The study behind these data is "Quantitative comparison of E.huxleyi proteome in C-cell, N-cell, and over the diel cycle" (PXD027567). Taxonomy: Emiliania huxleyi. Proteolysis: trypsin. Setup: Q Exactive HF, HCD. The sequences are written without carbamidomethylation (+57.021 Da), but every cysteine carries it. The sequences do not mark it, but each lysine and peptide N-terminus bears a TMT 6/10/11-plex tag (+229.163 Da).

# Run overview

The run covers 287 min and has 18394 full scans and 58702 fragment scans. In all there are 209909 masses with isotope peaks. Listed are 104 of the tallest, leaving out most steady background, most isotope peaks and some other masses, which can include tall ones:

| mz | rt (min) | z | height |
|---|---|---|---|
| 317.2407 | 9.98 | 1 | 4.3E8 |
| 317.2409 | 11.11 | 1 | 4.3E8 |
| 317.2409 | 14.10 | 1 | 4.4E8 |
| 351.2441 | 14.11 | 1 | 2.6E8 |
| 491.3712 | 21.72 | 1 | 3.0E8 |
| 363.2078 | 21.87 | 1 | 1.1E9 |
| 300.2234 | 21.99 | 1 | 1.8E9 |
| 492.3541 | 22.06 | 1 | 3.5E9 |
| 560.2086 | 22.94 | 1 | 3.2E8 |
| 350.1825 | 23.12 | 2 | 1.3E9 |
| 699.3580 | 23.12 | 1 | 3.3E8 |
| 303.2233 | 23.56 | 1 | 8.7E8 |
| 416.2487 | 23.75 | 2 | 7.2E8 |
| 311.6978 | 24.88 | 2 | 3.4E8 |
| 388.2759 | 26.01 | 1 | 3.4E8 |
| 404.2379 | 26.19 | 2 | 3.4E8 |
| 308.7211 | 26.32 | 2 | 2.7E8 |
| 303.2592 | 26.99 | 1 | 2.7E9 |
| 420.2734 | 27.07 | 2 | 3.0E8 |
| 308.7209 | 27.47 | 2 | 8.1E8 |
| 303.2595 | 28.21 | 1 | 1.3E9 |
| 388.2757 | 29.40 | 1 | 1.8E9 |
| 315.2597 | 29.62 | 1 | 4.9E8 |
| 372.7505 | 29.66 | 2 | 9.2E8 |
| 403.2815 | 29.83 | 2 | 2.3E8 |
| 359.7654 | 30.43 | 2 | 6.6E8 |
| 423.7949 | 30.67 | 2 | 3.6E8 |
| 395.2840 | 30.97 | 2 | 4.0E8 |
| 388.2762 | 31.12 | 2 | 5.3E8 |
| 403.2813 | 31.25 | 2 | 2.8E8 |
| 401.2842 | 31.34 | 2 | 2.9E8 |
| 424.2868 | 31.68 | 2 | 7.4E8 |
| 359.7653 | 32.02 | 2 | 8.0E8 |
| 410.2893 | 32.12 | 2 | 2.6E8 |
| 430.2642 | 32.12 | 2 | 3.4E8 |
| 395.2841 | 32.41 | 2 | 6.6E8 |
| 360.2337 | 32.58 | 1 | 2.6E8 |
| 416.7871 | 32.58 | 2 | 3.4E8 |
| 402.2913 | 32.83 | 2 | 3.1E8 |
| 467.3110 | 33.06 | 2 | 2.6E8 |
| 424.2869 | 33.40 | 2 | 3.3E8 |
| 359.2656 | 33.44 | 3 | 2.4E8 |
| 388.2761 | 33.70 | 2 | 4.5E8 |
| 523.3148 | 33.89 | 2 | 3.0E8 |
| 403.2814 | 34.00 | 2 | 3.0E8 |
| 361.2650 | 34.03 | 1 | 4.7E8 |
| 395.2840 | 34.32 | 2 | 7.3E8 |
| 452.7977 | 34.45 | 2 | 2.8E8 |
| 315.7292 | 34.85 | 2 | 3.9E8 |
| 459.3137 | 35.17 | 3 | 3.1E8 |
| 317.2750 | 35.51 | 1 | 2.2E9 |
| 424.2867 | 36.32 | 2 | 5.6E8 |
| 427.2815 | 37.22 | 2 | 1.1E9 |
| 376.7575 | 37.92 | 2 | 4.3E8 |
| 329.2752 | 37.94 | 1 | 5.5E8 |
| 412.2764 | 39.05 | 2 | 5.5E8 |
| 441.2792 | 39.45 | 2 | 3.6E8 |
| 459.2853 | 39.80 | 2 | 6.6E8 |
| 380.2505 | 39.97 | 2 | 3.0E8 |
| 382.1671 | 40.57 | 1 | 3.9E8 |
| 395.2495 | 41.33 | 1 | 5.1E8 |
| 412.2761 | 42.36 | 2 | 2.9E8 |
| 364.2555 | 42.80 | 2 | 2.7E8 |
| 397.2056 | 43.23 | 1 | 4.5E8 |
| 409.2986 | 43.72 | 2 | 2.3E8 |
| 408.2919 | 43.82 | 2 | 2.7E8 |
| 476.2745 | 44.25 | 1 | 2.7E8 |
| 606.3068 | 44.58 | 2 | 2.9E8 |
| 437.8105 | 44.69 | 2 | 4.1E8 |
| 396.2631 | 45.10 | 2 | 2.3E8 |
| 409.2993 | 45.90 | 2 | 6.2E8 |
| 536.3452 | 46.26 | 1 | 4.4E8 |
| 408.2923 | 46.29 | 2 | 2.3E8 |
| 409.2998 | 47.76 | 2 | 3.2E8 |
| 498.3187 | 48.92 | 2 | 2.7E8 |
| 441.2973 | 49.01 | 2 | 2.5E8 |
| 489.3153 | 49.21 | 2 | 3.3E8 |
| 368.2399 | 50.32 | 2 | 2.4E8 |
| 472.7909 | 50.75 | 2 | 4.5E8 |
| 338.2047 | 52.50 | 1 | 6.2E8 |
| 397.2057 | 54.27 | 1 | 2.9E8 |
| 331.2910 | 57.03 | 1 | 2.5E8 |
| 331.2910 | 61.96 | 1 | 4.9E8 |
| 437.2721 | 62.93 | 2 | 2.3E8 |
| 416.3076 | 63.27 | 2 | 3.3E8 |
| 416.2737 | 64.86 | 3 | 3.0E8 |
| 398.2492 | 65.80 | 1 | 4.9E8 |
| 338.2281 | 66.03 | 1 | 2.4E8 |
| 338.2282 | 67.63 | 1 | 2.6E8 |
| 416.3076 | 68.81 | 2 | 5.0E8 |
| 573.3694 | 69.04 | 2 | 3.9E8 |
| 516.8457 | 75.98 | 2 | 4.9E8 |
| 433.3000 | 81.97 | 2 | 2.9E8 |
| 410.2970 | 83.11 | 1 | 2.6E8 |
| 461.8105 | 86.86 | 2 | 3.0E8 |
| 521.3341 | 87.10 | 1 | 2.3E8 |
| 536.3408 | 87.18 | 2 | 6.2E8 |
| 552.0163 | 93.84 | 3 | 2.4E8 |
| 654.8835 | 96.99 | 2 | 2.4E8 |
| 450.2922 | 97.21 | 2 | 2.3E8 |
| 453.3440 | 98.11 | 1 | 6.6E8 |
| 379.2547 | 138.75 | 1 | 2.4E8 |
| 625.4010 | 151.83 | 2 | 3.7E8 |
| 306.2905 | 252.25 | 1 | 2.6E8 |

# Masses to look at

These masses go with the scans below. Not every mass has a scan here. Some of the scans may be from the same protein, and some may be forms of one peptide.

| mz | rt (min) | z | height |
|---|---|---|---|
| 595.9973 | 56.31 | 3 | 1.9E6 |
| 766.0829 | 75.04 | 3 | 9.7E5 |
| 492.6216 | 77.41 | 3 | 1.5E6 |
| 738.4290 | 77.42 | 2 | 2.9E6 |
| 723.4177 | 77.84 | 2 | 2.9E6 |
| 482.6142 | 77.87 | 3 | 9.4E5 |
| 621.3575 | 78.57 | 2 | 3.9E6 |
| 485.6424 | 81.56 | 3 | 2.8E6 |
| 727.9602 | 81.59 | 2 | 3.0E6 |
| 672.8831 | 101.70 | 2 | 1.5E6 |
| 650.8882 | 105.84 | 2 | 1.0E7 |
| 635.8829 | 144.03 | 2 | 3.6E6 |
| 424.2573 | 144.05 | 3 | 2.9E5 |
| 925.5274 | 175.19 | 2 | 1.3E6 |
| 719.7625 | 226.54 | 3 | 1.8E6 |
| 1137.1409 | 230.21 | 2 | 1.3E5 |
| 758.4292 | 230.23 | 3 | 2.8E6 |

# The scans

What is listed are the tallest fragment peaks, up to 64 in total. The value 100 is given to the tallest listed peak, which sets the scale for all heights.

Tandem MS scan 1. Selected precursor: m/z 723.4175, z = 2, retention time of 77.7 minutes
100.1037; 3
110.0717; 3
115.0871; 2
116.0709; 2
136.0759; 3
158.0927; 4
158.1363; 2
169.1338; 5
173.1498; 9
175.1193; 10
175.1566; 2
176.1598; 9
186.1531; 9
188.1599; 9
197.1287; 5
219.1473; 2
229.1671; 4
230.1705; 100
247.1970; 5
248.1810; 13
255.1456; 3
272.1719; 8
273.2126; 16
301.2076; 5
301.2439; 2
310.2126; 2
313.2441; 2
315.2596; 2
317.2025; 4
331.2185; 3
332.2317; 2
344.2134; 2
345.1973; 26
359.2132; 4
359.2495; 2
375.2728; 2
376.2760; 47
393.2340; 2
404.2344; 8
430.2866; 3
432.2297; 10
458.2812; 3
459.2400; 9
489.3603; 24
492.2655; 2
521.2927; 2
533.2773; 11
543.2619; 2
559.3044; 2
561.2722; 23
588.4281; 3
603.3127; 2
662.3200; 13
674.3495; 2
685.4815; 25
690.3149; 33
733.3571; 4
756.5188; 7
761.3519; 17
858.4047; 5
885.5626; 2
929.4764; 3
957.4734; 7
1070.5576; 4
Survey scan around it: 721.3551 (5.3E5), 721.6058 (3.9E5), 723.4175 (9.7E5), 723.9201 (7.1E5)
Peak labels: y1 +K = 376.2760, y2 +L = 489.3603, y3 +V = 588.4281, y4 +P = 685.4815, y5 +A = 756.5188, y6 +E = 885.5626, b1 +D = 345.1973, b2 +S = 432.2297, b3 +E = 561.2722, b4 +E = 690.3149, b5 +A = 761.3519, b6 +P = 858.4047, b7 +V = 957.4734, b8 +L = 1070.5576, y1-NH3 = 359.2495, b3-H2O = 543.2619, a1 = 317.2025, a2 = 404.2344, a3 = 533.2773, a4 = 662.3200, a5 = 733.3571, a7 = 929.4764, PV-CO internal = 169.1338, PV internal = 197.1287, PVL internal = 310.2126, intact tag = 230.1705
Proposed peptides:
1) DSEEAPVLK | 99%
From: GrpE protein homolog (EMIHUDRAFT_431117, R1EG44)

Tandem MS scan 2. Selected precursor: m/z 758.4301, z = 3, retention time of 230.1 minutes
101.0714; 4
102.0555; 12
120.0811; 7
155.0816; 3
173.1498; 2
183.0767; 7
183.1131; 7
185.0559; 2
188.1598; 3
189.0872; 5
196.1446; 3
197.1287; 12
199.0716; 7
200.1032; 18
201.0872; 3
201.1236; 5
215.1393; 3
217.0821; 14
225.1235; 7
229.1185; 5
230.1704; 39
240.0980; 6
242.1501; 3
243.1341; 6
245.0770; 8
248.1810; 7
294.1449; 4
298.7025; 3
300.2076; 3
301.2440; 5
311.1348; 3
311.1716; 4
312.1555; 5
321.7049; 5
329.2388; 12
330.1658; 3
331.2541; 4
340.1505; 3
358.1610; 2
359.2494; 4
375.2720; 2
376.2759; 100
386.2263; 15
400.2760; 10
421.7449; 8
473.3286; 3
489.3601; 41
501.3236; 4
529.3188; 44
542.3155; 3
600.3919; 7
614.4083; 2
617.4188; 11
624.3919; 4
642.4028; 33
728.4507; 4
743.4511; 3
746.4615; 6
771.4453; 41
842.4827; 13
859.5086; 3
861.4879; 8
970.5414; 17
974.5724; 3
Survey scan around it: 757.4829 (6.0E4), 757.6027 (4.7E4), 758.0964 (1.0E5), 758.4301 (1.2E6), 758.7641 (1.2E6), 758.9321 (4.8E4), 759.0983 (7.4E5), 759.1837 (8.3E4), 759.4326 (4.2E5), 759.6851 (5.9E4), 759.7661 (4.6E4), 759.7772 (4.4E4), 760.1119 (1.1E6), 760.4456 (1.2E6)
Peak labels: y1 +K = 376.2759, y2 +L = 489.3601, y3 +Q = 617.4188, y4 +E = 746.4615, y5 +D = 861.4879, y6 +L = 974.5724, b1 +V = 329.2388, b2 +A = 400.2760, b3 +E = 529.3188, b4 +L = 642.4028, b5 +E = 771.4453, b6 +A = 842.4827, b7 +Q = 970.5414, y1-NH3 = 359.2494, y3-NH3 = 600.3919, y4-H2O = 728.4507, b4-H2O = 624.3919, a1 = 301.2440, a3 = 501.3236, a4 = 614.4083, a5 = 743.4511, AE-H2O internal = 183.0767, LS-H2O internal = 183.1131, SE-CO internal = 189.0872, SE-H2O internal = 199.0716, AQ internal = 200.1032, AE internal = 201.0872, LS internal = 201.1236, EL-CO internal = 215.1393, SE internal = 217.0821, EL-H2O internal = 225.1235, LD internal = 229.1185, QL internal = 242.1501, EL internal = 243.1341, DE internal = 245.0770, LSE-H2O internal = 312.1555, LSE internal = 330.1658, ELD-H2O internal = 340.1505, ELD internal = 358.1610, imm(Q) = 101.0714, imm(E) = 102.0555, intact tag = 230.1704
Proposed peptides:
1) VAELEAQLSELDEQLK | 99%
From: GrpE protein homolog (EMIHUDRAFT_431117, R1EG44)

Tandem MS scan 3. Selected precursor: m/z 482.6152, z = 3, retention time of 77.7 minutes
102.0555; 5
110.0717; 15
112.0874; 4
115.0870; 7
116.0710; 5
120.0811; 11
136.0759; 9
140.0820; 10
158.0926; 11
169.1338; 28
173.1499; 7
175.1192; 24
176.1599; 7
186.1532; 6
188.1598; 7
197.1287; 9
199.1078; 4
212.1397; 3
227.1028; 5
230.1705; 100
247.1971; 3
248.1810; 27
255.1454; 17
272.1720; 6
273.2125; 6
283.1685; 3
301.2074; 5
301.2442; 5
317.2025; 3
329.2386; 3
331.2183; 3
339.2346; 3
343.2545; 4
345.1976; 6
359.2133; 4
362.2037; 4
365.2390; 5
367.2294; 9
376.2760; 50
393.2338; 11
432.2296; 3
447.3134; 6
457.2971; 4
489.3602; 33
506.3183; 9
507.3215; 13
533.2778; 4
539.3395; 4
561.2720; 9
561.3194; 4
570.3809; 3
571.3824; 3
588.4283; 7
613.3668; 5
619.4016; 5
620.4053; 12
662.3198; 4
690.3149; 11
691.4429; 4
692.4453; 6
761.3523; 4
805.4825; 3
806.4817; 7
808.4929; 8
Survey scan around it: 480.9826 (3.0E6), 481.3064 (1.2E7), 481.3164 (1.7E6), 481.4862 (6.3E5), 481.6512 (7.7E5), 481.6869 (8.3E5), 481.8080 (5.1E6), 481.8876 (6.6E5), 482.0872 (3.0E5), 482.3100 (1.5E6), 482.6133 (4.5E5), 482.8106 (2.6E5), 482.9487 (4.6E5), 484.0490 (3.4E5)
The same neutral mass as scan 1, in a different charge state and at about the same time. Shared peaks include scan 1's b1, b2, b3, b4, b5, y1, y2 and y3.
Peak labels: y1 +K = 376.2760, y2 +L = 489.3602, y3 +V = 588.4283, b1 +D = 345.1976, b2 +S = 432.2296, b3 +E = 561.2720, b4 +E = 690.3149, b5 +A = 761.3523, a1 = 317.2025, a3 = 533.2778, a4 = 662.3198, imm(E) = 102.0555, intact tag = 230.1705
Proposed peptides:
1) DSEEAPVLK | 99%
From: GrpE protein homolog (EMIHUDRAFT_431117, R1EG44)

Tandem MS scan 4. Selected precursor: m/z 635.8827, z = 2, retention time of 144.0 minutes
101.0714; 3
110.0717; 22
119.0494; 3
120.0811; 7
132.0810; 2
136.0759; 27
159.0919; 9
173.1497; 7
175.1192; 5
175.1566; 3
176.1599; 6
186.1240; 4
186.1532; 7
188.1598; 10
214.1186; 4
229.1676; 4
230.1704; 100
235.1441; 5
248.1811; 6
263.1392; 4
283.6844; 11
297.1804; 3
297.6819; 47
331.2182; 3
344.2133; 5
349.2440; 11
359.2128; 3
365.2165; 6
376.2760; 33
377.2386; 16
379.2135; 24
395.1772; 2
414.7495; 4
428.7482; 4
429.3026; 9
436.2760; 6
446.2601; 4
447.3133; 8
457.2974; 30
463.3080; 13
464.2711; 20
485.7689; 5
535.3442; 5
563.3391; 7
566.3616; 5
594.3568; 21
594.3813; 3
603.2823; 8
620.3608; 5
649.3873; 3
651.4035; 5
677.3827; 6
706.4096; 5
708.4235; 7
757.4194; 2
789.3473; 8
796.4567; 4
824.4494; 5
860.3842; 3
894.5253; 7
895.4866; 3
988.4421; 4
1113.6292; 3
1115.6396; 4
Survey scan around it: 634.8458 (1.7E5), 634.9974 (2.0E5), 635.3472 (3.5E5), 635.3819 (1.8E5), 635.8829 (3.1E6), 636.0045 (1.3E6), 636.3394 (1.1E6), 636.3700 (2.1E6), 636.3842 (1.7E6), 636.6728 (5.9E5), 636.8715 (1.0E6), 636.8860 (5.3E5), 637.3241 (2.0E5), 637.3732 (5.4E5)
Peak labels: y1 +K = 376.2760, y2 +A = 447.3133, y3 +F = 594.3813, y4 +G = 651.4035, y5 +G = 708.4235, y7 +SV = 894.5253, b1 +F = 377.2386, b2 +S = 464.2711, b3 +V = 563.3391, b4 +G = 620.3608, b5 +G = 677.3827, b6 +F = 824.4494, b7 +A = 895.4866, y2-H2O = 429.3026, b2-H2O = 446.2601, a1 = 349.2440, a2 = 436.2760, a3 = 535.3442, a5 = 649.3873, a6 = 796.4567, VGG internal = 214.1186, imm(F) = 120.0811, intact tag = 230.1704
Proposed peptides:
1) FSVGGFAK | 99%
From: GrpE protein homolog (EMIHUDRAFT_431117, R1EG44)

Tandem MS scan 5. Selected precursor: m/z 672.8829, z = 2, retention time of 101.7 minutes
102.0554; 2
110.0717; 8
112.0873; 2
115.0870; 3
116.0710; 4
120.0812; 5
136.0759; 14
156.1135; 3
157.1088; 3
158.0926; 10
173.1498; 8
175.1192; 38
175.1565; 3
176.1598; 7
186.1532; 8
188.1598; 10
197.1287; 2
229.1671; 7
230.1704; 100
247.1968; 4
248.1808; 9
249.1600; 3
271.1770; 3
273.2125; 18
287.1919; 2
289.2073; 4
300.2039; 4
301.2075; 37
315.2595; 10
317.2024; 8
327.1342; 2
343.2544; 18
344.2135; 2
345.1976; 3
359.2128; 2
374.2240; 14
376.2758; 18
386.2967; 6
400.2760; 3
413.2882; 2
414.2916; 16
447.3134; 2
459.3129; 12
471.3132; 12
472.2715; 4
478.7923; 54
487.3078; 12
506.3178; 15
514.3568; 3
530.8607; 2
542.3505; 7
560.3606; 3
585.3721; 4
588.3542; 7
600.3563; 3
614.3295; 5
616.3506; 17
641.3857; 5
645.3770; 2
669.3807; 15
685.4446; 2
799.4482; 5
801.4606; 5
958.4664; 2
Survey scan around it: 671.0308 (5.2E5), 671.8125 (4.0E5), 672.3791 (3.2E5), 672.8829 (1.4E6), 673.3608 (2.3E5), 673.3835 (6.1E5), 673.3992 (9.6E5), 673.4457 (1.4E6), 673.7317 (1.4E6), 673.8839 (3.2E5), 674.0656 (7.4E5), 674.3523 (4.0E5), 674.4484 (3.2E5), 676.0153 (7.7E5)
Peak labels: no assignments
Proposed peptides: none found

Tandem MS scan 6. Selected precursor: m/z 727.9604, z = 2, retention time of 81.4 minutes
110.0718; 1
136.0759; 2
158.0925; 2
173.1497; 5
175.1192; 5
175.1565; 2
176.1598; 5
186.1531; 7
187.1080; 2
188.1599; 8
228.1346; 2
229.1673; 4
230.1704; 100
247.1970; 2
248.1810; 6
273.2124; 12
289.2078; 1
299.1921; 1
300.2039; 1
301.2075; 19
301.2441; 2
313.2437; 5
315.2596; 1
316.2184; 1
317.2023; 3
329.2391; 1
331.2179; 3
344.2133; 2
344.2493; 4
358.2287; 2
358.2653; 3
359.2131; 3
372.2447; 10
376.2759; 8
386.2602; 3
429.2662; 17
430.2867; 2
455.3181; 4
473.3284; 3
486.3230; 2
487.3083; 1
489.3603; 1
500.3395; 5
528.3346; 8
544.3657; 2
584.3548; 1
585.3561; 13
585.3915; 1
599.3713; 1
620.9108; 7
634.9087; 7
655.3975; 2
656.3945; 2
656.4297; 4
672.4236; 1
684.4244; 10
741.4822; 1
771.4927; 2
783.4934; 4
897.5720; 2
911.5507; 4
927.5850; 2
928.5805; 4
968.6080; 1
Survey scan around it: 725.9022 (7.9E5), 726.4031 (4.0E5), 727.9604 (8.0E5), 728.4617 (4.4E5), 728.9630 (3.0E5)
Peak labels: y2 +PA = 187.1080, y3 +K = 544.3657, y4 +Q = 672.4236, y5 +V = 771.4927, y7 +GV = 927.5850, b1 +A = 301.2075, b2 +A = 372.2447, b3 +G = 429.2662, b4 +V = 528.3346, b5 +G = 585.3561, b6 +V = 684.4244, b7 +V = 783.4934, b8 +Q = 911.5507, b9++ +K = 634.9087, y4-NH3 = 655.3975, a1 = 273.2124, a2 = 344.2493, a4 = 500.3395, a6 = 656.4297, AGV internal = 228.1346, VQK internal = 585.3915, intact tag = 230.1704
Proposed peptides:
1) AAGVGVVQKPA | 99%
From: GrpE protein homolog (EMIHUDRAFT_431117, R1EG44)

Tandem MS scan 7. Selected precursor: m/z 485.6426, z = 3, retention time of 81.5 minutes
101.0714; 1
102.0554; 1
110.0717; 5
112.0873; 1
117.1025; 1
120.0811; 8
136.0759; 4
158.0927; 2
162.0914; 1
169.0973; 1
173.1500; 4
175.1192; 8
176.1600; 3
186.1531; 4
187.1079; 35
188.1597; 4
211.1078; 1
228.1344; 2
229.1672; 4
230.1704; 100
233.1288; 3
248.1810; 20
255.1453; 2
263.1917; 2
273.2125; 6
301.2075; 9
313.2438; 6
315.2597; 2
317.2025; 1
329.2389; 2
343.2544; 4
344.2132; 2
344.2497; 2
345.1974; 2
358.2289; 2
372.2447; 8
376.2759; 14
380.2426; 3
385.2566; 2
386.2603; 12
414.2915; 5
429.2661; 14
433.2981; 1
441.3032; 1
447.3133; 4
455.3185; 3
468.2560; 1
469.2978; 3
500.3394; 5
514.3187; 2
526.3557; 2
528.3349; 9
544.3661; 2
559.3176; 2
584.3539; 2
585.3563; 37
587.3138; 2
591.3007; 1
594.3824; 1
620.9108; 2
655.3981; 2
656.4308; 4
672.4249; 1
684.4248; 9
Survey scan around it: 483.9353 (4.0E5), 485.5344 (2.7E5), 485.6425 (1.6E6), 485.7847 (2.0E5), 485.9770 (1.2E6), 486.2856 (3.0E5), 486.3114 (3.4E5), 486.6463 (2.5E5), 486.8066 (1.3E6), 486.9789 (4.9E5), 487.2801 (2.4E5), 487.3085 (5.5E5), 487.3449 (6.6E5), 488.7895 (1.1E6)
Same neutral mass as scan 6, in a different charge state and at about the same time. The peaks in common include scan 6's b2, b3, b4, b5, b6, y2, y3 and y4.
Peak labels: y2 +PA = 187.1079, y3 +K = 544.3661, y4 +Q = 672.4249, b1 +A = 301.2075, b2 +A = 372.2447, b3 +G = 429.2661, b4 +V = 528.3349, b5 +G = 585.3563, b6 +V = 684.4248, y2-H2O = 169.0973, y3-H2O = 526.3557, y4-NH3 = 655.3981, a1 = 273.2125, a2 = 344.2497, a4 = 500.3394, a6 = 656.4308, AGV internal = 228.1344, imm(Q) = 101.0714, intact tag = 230.1704
Proposed peptides:
1) AAGVGVVQKPA | 99%
From: GrpE protein homolog (EMIHUDRAFT_431117, R1EG44)

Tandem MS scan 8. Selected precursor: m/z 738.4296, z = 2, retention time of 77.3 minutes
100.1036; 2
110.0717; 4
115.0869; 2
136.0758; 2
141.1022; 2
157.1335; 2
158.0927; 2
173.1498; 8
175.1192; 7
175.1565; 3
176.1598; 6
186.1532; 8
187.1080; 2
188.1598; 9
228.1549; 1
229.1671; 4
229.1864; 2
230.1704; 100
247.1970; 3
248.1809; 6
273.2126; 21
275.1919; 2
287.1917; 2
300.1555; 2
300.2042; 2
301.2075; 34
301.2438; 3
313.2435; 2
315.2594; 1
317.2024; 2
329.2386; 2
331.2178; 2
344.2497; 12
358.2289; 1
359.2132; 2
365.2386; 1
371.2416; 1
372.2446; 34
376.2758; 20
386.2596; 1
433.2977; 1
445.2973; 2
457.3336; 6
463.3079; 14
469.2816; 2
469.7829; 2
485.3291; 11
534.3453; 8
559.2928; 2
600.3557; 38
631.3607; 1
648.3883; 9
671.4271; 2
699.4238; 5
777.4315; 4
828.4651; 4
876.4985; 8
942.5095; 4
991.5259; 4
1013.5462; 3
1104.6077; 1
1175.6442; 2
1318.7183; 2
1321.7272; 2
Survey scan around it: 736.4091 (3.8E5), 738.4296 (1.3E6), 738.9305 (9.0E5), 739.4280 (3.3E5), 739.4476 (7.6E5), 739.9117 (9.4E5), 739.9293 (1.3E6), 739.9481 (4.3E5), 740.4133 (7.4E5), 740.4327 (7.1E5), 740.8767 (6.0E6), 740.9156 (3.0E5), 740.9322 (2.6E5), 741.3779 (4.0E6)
Peak labels: y1 +K = 376.2758, y2 +S = 463.3079, y3 +A = 534.3453, y4 +N = 648.3883, y5 +E = 777.4315, y6 +V = 876.4985, y7 +D = 991.5259, y8 +I = 1104.6077, y9 +A = 1175.6442, b1 +A = 301.2075, b2 +A = 372.2446, b3 +I = 485.3291, b4 +D = 600.3557, b5 +V = 699.4238, b6 +E = 828.4651, b7 +N = 942.5095, b8 +A = 1013.5462, y2-H2O = 445.2973, y4-NH3 = 631.3607, a1 = 273.2126, a2 = 344.2497, a3 = 457.3336, a5 = 671.4271, AID internal = 300.1555, intact tag = 230.1704
Proposed peptides:
1) AAIDVENASK | 99%
From: GrpE protein homolog (EMIHUDRAFT_431117, R1EG44)

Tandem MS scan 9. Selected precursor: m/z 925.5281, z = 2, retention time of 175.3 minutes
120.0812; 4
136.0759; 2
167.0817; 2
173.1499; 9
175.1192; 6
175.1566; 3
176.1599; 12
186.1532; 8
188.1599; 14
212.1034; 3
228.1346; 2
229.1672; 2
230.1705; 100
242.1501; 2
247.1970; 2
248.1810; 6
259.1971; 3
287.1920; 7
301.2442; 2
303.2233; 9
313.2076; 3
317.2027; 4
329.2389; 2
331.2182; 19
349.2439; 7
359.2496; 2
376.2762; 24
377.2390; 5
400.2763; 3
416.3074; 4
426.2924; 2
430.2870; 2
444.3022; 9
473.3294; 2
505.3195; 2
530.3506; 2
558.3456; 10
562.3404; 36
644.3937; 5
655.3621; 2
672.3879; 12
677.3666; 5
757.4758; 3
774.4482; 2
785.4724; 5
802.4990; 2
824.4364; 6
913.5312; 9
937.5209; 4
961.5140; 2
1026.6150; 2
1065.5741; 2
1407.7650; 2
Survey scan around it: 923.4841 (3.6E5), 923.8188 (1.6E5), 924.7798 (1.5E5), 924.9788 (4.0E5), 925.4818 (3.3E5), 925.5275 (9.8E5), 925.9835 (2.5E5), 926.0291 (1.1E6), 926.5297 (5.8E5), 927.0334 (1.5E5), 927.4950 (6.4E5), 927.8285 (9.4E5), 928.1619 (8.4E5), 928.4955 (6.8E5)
Peak labels: no assignments
Proposed peptides: not identified

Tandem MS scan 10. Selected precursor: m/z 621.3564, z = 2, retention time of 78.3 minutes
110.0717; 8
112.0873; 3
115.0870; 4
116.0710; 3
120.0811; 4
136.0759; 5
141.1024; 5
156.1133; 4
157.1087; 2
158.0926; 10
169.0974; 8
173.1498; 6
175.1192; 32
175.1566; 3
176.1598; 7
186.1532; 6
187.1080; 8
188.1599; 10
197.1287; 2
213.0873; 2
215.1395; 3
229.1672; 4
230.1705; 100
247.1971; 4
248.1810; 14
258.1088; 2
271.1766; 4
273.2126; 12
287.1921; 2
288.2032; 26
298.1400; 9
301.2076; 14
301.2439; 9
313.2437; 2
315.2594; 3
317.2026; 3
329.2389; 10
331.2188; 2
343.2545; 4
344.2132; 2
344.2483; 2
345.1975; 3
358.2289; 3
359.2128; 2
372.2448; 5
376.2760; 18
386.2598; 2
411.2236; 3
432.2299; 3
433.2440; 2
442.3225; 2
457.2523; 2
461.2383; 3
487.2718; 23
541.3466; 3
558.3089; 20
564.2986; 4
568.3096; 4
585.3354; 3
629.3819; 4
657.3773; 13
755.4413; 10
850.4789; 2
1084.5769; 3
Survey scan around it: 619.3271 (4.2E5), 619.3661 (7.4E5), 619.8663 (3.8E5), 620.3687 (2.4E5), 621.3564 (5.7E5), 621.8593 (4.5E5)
Peak labels: y1 +R = 175.1192, y2 +L = 288.2032, y5 +PAE = 585.3354, y7 +AV = 755.4413, b1 +A = 301.2076, b2 +A = 372.2448, b3 +D = 487.2718, b4 +A = 558.3089, b5 +V = 657.3773, y1-H2O = 157.1087, y1-NH3 = 158.0926, y2-NH3 = 271.1766, y5-NH3 = 568.3096, a1 = 273.2126, a2 = 344.2483, a5 = 629.3819, ADA internal = 258.1088, PAE internal = 298.1400, PAEL internal = 411.2236, imm(R-NH3) = 112.0873, intact tag = 230.1705
Proposed peptides:
1) AADAVPAELR | 95%
From: GrpE protein homolog (EMIHUDRAFT_431117, R1EG44)

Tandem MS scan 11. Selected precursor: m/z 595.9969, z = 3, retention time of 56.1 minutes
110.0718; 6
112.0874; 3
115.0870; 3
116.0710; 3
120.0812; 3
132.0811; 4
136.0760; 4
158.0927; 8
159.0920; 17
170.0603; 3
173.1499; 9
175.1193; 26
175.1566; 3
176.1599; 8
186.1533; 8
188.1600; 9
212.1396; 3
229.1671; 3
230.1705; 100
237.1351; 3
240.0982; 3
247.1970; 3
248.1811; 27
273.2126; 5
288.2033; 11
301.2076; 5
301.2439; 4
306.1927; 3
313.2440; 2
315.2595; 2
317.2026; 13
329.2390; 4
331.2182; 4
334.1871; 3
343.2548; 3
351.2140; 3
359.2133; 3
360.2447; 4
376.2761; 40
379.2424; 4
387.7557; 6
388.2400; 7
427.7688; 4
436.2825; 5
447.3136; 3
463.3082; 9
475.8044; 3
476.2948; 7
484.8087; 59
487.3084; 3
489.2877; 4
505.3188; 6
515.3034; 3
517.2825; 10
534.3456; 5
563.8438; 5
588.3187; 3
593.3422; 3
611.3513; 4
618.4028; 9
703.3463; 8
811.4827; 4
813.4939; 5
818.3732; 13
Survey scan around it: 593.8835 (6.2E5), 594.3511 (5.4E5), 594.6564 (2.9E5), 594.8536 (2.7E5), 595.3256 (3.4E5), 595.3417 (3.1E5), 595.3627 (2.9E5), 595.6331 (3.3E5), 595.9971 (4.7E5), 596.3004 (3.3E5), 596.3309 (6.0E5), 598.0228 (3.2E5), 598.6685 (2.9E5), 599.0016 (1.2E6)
Peak labels: y1 +K = 376.2761, y2 +E = 505.3188, y3 +L = 618.4028, y4++ +R = 387.7557, y5++ +P = 436.2825, y6++ +P = 484.8087, b1 +S = 317.2026, b2 +A = 388.2400, b3 +E = 517.2825, b4 +A = 588.3187, b5 +D = 703.3463, b6 +D = 818.3732, y2-H2O = 487.3084, y4-NH3++ = 379.2424, y5-NH3++ = 427.7688, y6-H2O++ = 475.8044, y6-NH3++ = 476.2948, a2 = 360.2447, a3 = 489.2877, PPR internal = 351.2140, PPRLE internal = 593.3422, imm(R-NH3) = 112.0874, intact tag = 230.1705
Proposed peptides:
1) SAEADDPPRLEK | 99%
From: Uncharacterized protein (EHUX00137_LOCUS11919, A0A7S3S259)

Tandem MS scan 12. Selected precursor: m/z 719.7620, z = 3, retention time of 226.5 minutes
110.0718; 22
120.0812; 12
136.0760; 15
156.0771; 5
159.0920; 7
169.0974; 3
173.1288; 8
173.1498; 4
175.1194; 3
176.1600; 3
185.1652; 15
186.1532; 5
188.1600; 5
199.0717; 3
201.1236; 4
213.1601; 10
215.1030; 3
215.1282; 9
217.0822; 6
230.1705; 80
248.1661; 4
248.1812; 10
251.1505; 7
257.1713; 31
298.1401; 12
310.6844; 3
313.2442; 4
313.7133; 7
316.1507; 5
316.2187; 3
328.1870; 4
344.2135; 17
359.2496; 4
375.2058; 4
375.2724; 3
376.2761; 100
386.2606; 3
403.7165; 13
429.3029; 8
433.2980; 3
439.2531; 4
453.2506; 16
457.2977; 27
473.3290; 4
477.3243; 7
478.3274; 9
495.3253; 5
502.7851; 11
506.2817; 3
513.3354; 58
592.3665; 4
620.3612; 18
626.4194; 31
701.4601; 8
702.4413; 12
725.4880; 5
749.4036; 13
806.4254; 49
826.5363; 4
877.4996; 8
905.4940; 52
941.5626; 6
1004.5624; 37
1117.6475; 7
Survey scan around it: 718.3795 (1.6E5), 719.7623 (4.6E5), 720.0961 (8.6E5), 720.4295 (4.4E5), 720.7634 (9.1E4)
Peak labels: y1 +K = 376.2761, y2 +H = 513.3354, y2++ = 257.1713, y3 +L = 626.4194, y3++ = 313.7133, y4 +V = 725.4880, y5 +T = 826.5363, y6 +D = 941.5626, b1 +N = 344.2135, b2 +L = 457.2977, b3 +Y = 620.3612, b4 +E = 749.4036, b5 +G = 806.4254, b6 +V = 905.4940, b7 +V = 1004.5624, b8 +L = 1117.6475, y1-NH3 = 359.2496, y2-H2O = 495.3253, a1 = 316.2187, a2 = 429.3029, a3 = 592.3665, a6 = 877.4996, TV-CO internal = 173.1288, VL-CO internal = 185.1652, DT-H2O internal = 199.0717, TV internal = 201.1236, VL internal = 213.1601, VD internal = 215.1030, DT internal = 217.0822, LH internal = 251.1505, VDT-H2O internal = 298.1401, VDT internal = 316.1507, LVD internal = 328.1870, imm(H) = 110.0718, imm(Y) = 136.0760, intact tag = 230.1705
Proposed peptides:
1) NLYEGVVLVDTVLHK | 99%
From: GrpE protein homolog (EMIHUDRAFT_431117, R1EG44)

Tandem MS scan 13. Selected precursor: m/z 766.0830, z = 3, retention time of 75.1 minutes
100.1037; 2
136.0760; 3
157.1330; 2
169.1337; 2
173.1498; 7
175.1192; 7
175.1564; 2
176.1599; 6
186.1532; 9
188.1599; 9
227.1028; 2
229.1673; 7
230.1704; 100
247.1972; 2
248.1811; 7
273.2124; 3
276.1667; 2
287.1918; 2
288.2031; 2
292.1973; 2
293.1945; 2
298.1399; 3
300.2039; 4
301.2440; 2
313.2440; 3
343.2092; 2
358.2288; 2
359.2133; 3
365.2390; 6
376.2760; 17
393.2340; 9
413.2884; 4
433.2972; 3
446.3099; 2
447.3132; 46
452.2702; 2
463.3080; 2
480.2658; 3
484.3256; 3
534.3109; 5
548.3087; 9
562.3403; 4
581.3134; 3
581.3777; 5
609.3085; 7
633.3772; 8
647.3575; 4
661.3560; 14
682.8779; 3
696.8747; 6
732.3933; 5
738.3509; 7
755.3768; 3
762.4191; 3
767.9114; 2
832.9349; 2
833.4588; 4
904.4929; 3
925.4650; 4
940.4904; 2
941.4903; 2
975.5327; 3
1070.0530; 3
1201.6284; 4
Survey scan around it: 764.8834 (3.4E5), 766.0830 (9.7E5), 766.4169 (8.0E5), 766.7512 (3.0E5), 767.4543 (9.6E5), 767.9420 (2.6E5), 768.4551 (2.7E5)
Peak labels: y1 +K = 376.2760, y2 +A = 447.3132, y3 +D = 562.3403, y4 +A = 633.3772, y5 +E = 762.4191, y6 +A = 833.4588, y7 +A = 904.4929, y8 +A = 975.5327, y10 +PE = 1201.6284, b1 +Y = 393.2340, b2 +S = 480.2658, b3 +E = 609.3085, b4 +E = 738.3509, b5++ +K = 548.3087, b7++ +PE = 661.3560, b8++ +A = 696.8747, b9++ +A = 732.3933, b10++ +A = 767.9114, b13++ +EAD = 925.4650, a1 = 365.2390, a2 = 452.2702, a3 = 581.3134, PE internal = 227.1028, PEA internal = 298.1399, imm(Y) = 136.0760, intact tag = 230.1704
Proposed peptides:
1) YSEEKPEAAAEADAK | 99%
From: Signal peptide peptidase (EHUX00137_LOCUS24590, A0A7S3WJ87)

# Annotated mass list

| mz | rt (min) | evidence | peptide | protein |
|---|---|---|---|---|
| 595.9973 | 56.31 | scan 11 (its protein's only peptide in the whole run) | SAEADDPPRLEK | Uncharacterized protein (A0A7S3S259) (rests on one peptide) |
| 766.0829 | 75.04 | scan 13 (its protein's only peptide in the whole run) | YSEEKPEAAAEADAK | Signal peptide peptidase (A0A7S3WJ87) (rests on one peptide) |
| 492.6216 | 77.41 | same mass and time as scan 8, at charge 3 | AAIDVENASK | GrpE protein homolog (R1EG44) |
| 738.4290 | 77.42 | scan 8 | AAIDVENASK | GrpE protein homolog (R1EG44) |
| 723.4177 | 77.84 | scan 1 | DSEEAPVLK | GrpE protein homolog (R1EG44) |
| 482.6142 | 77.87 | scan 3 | DSEEAPVLK | GrpE protein homolog (R1EG44) |
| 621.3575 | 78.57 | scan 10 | AADAVPAELR | GrpE protein homolog (R1EG44) |
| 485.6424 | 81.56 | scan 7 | AAGVGVVQKPA | GrpE protein homolog (R1EG44) |
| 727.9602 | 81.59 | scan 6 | AAGVGVVQKPA | GrpE protein homolog (R1EG44) |
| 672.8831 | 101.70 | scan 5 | not assigned | - |
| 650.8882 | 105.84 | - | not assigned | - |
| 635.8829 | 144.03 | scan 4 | FSVGGFAK | GrpE protein homolog (R1EG44) |
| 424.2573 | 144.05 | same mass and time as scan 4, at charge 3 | FSVGGFAK | GrpE protein homolog (R1EG44) |
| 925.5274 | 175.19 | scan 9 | not assigned | - |
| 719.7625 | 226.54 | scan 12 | NLYEGVVLVDTVLHK | GrpE protein homolog (R1EG44) |
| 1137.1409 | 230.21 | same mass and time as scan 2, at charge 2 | VAELEAQLSELDEQLK | GrpE protein homolog (R1EG44) |
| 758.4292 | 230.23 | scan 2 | VAELEAQLSELDEQLK | GrpE protein homolog (R1EG44) |

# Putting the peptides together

- Scans 1, 2, 3, 4, 6, 7, 8, 10 and 12: 7 peptides of GrpE protein homolog (EMIHUDRAFT_431117, R1EG44). These scans cover residues 77-92, 112-129, 141-174 and 229-239 of its 239 residues.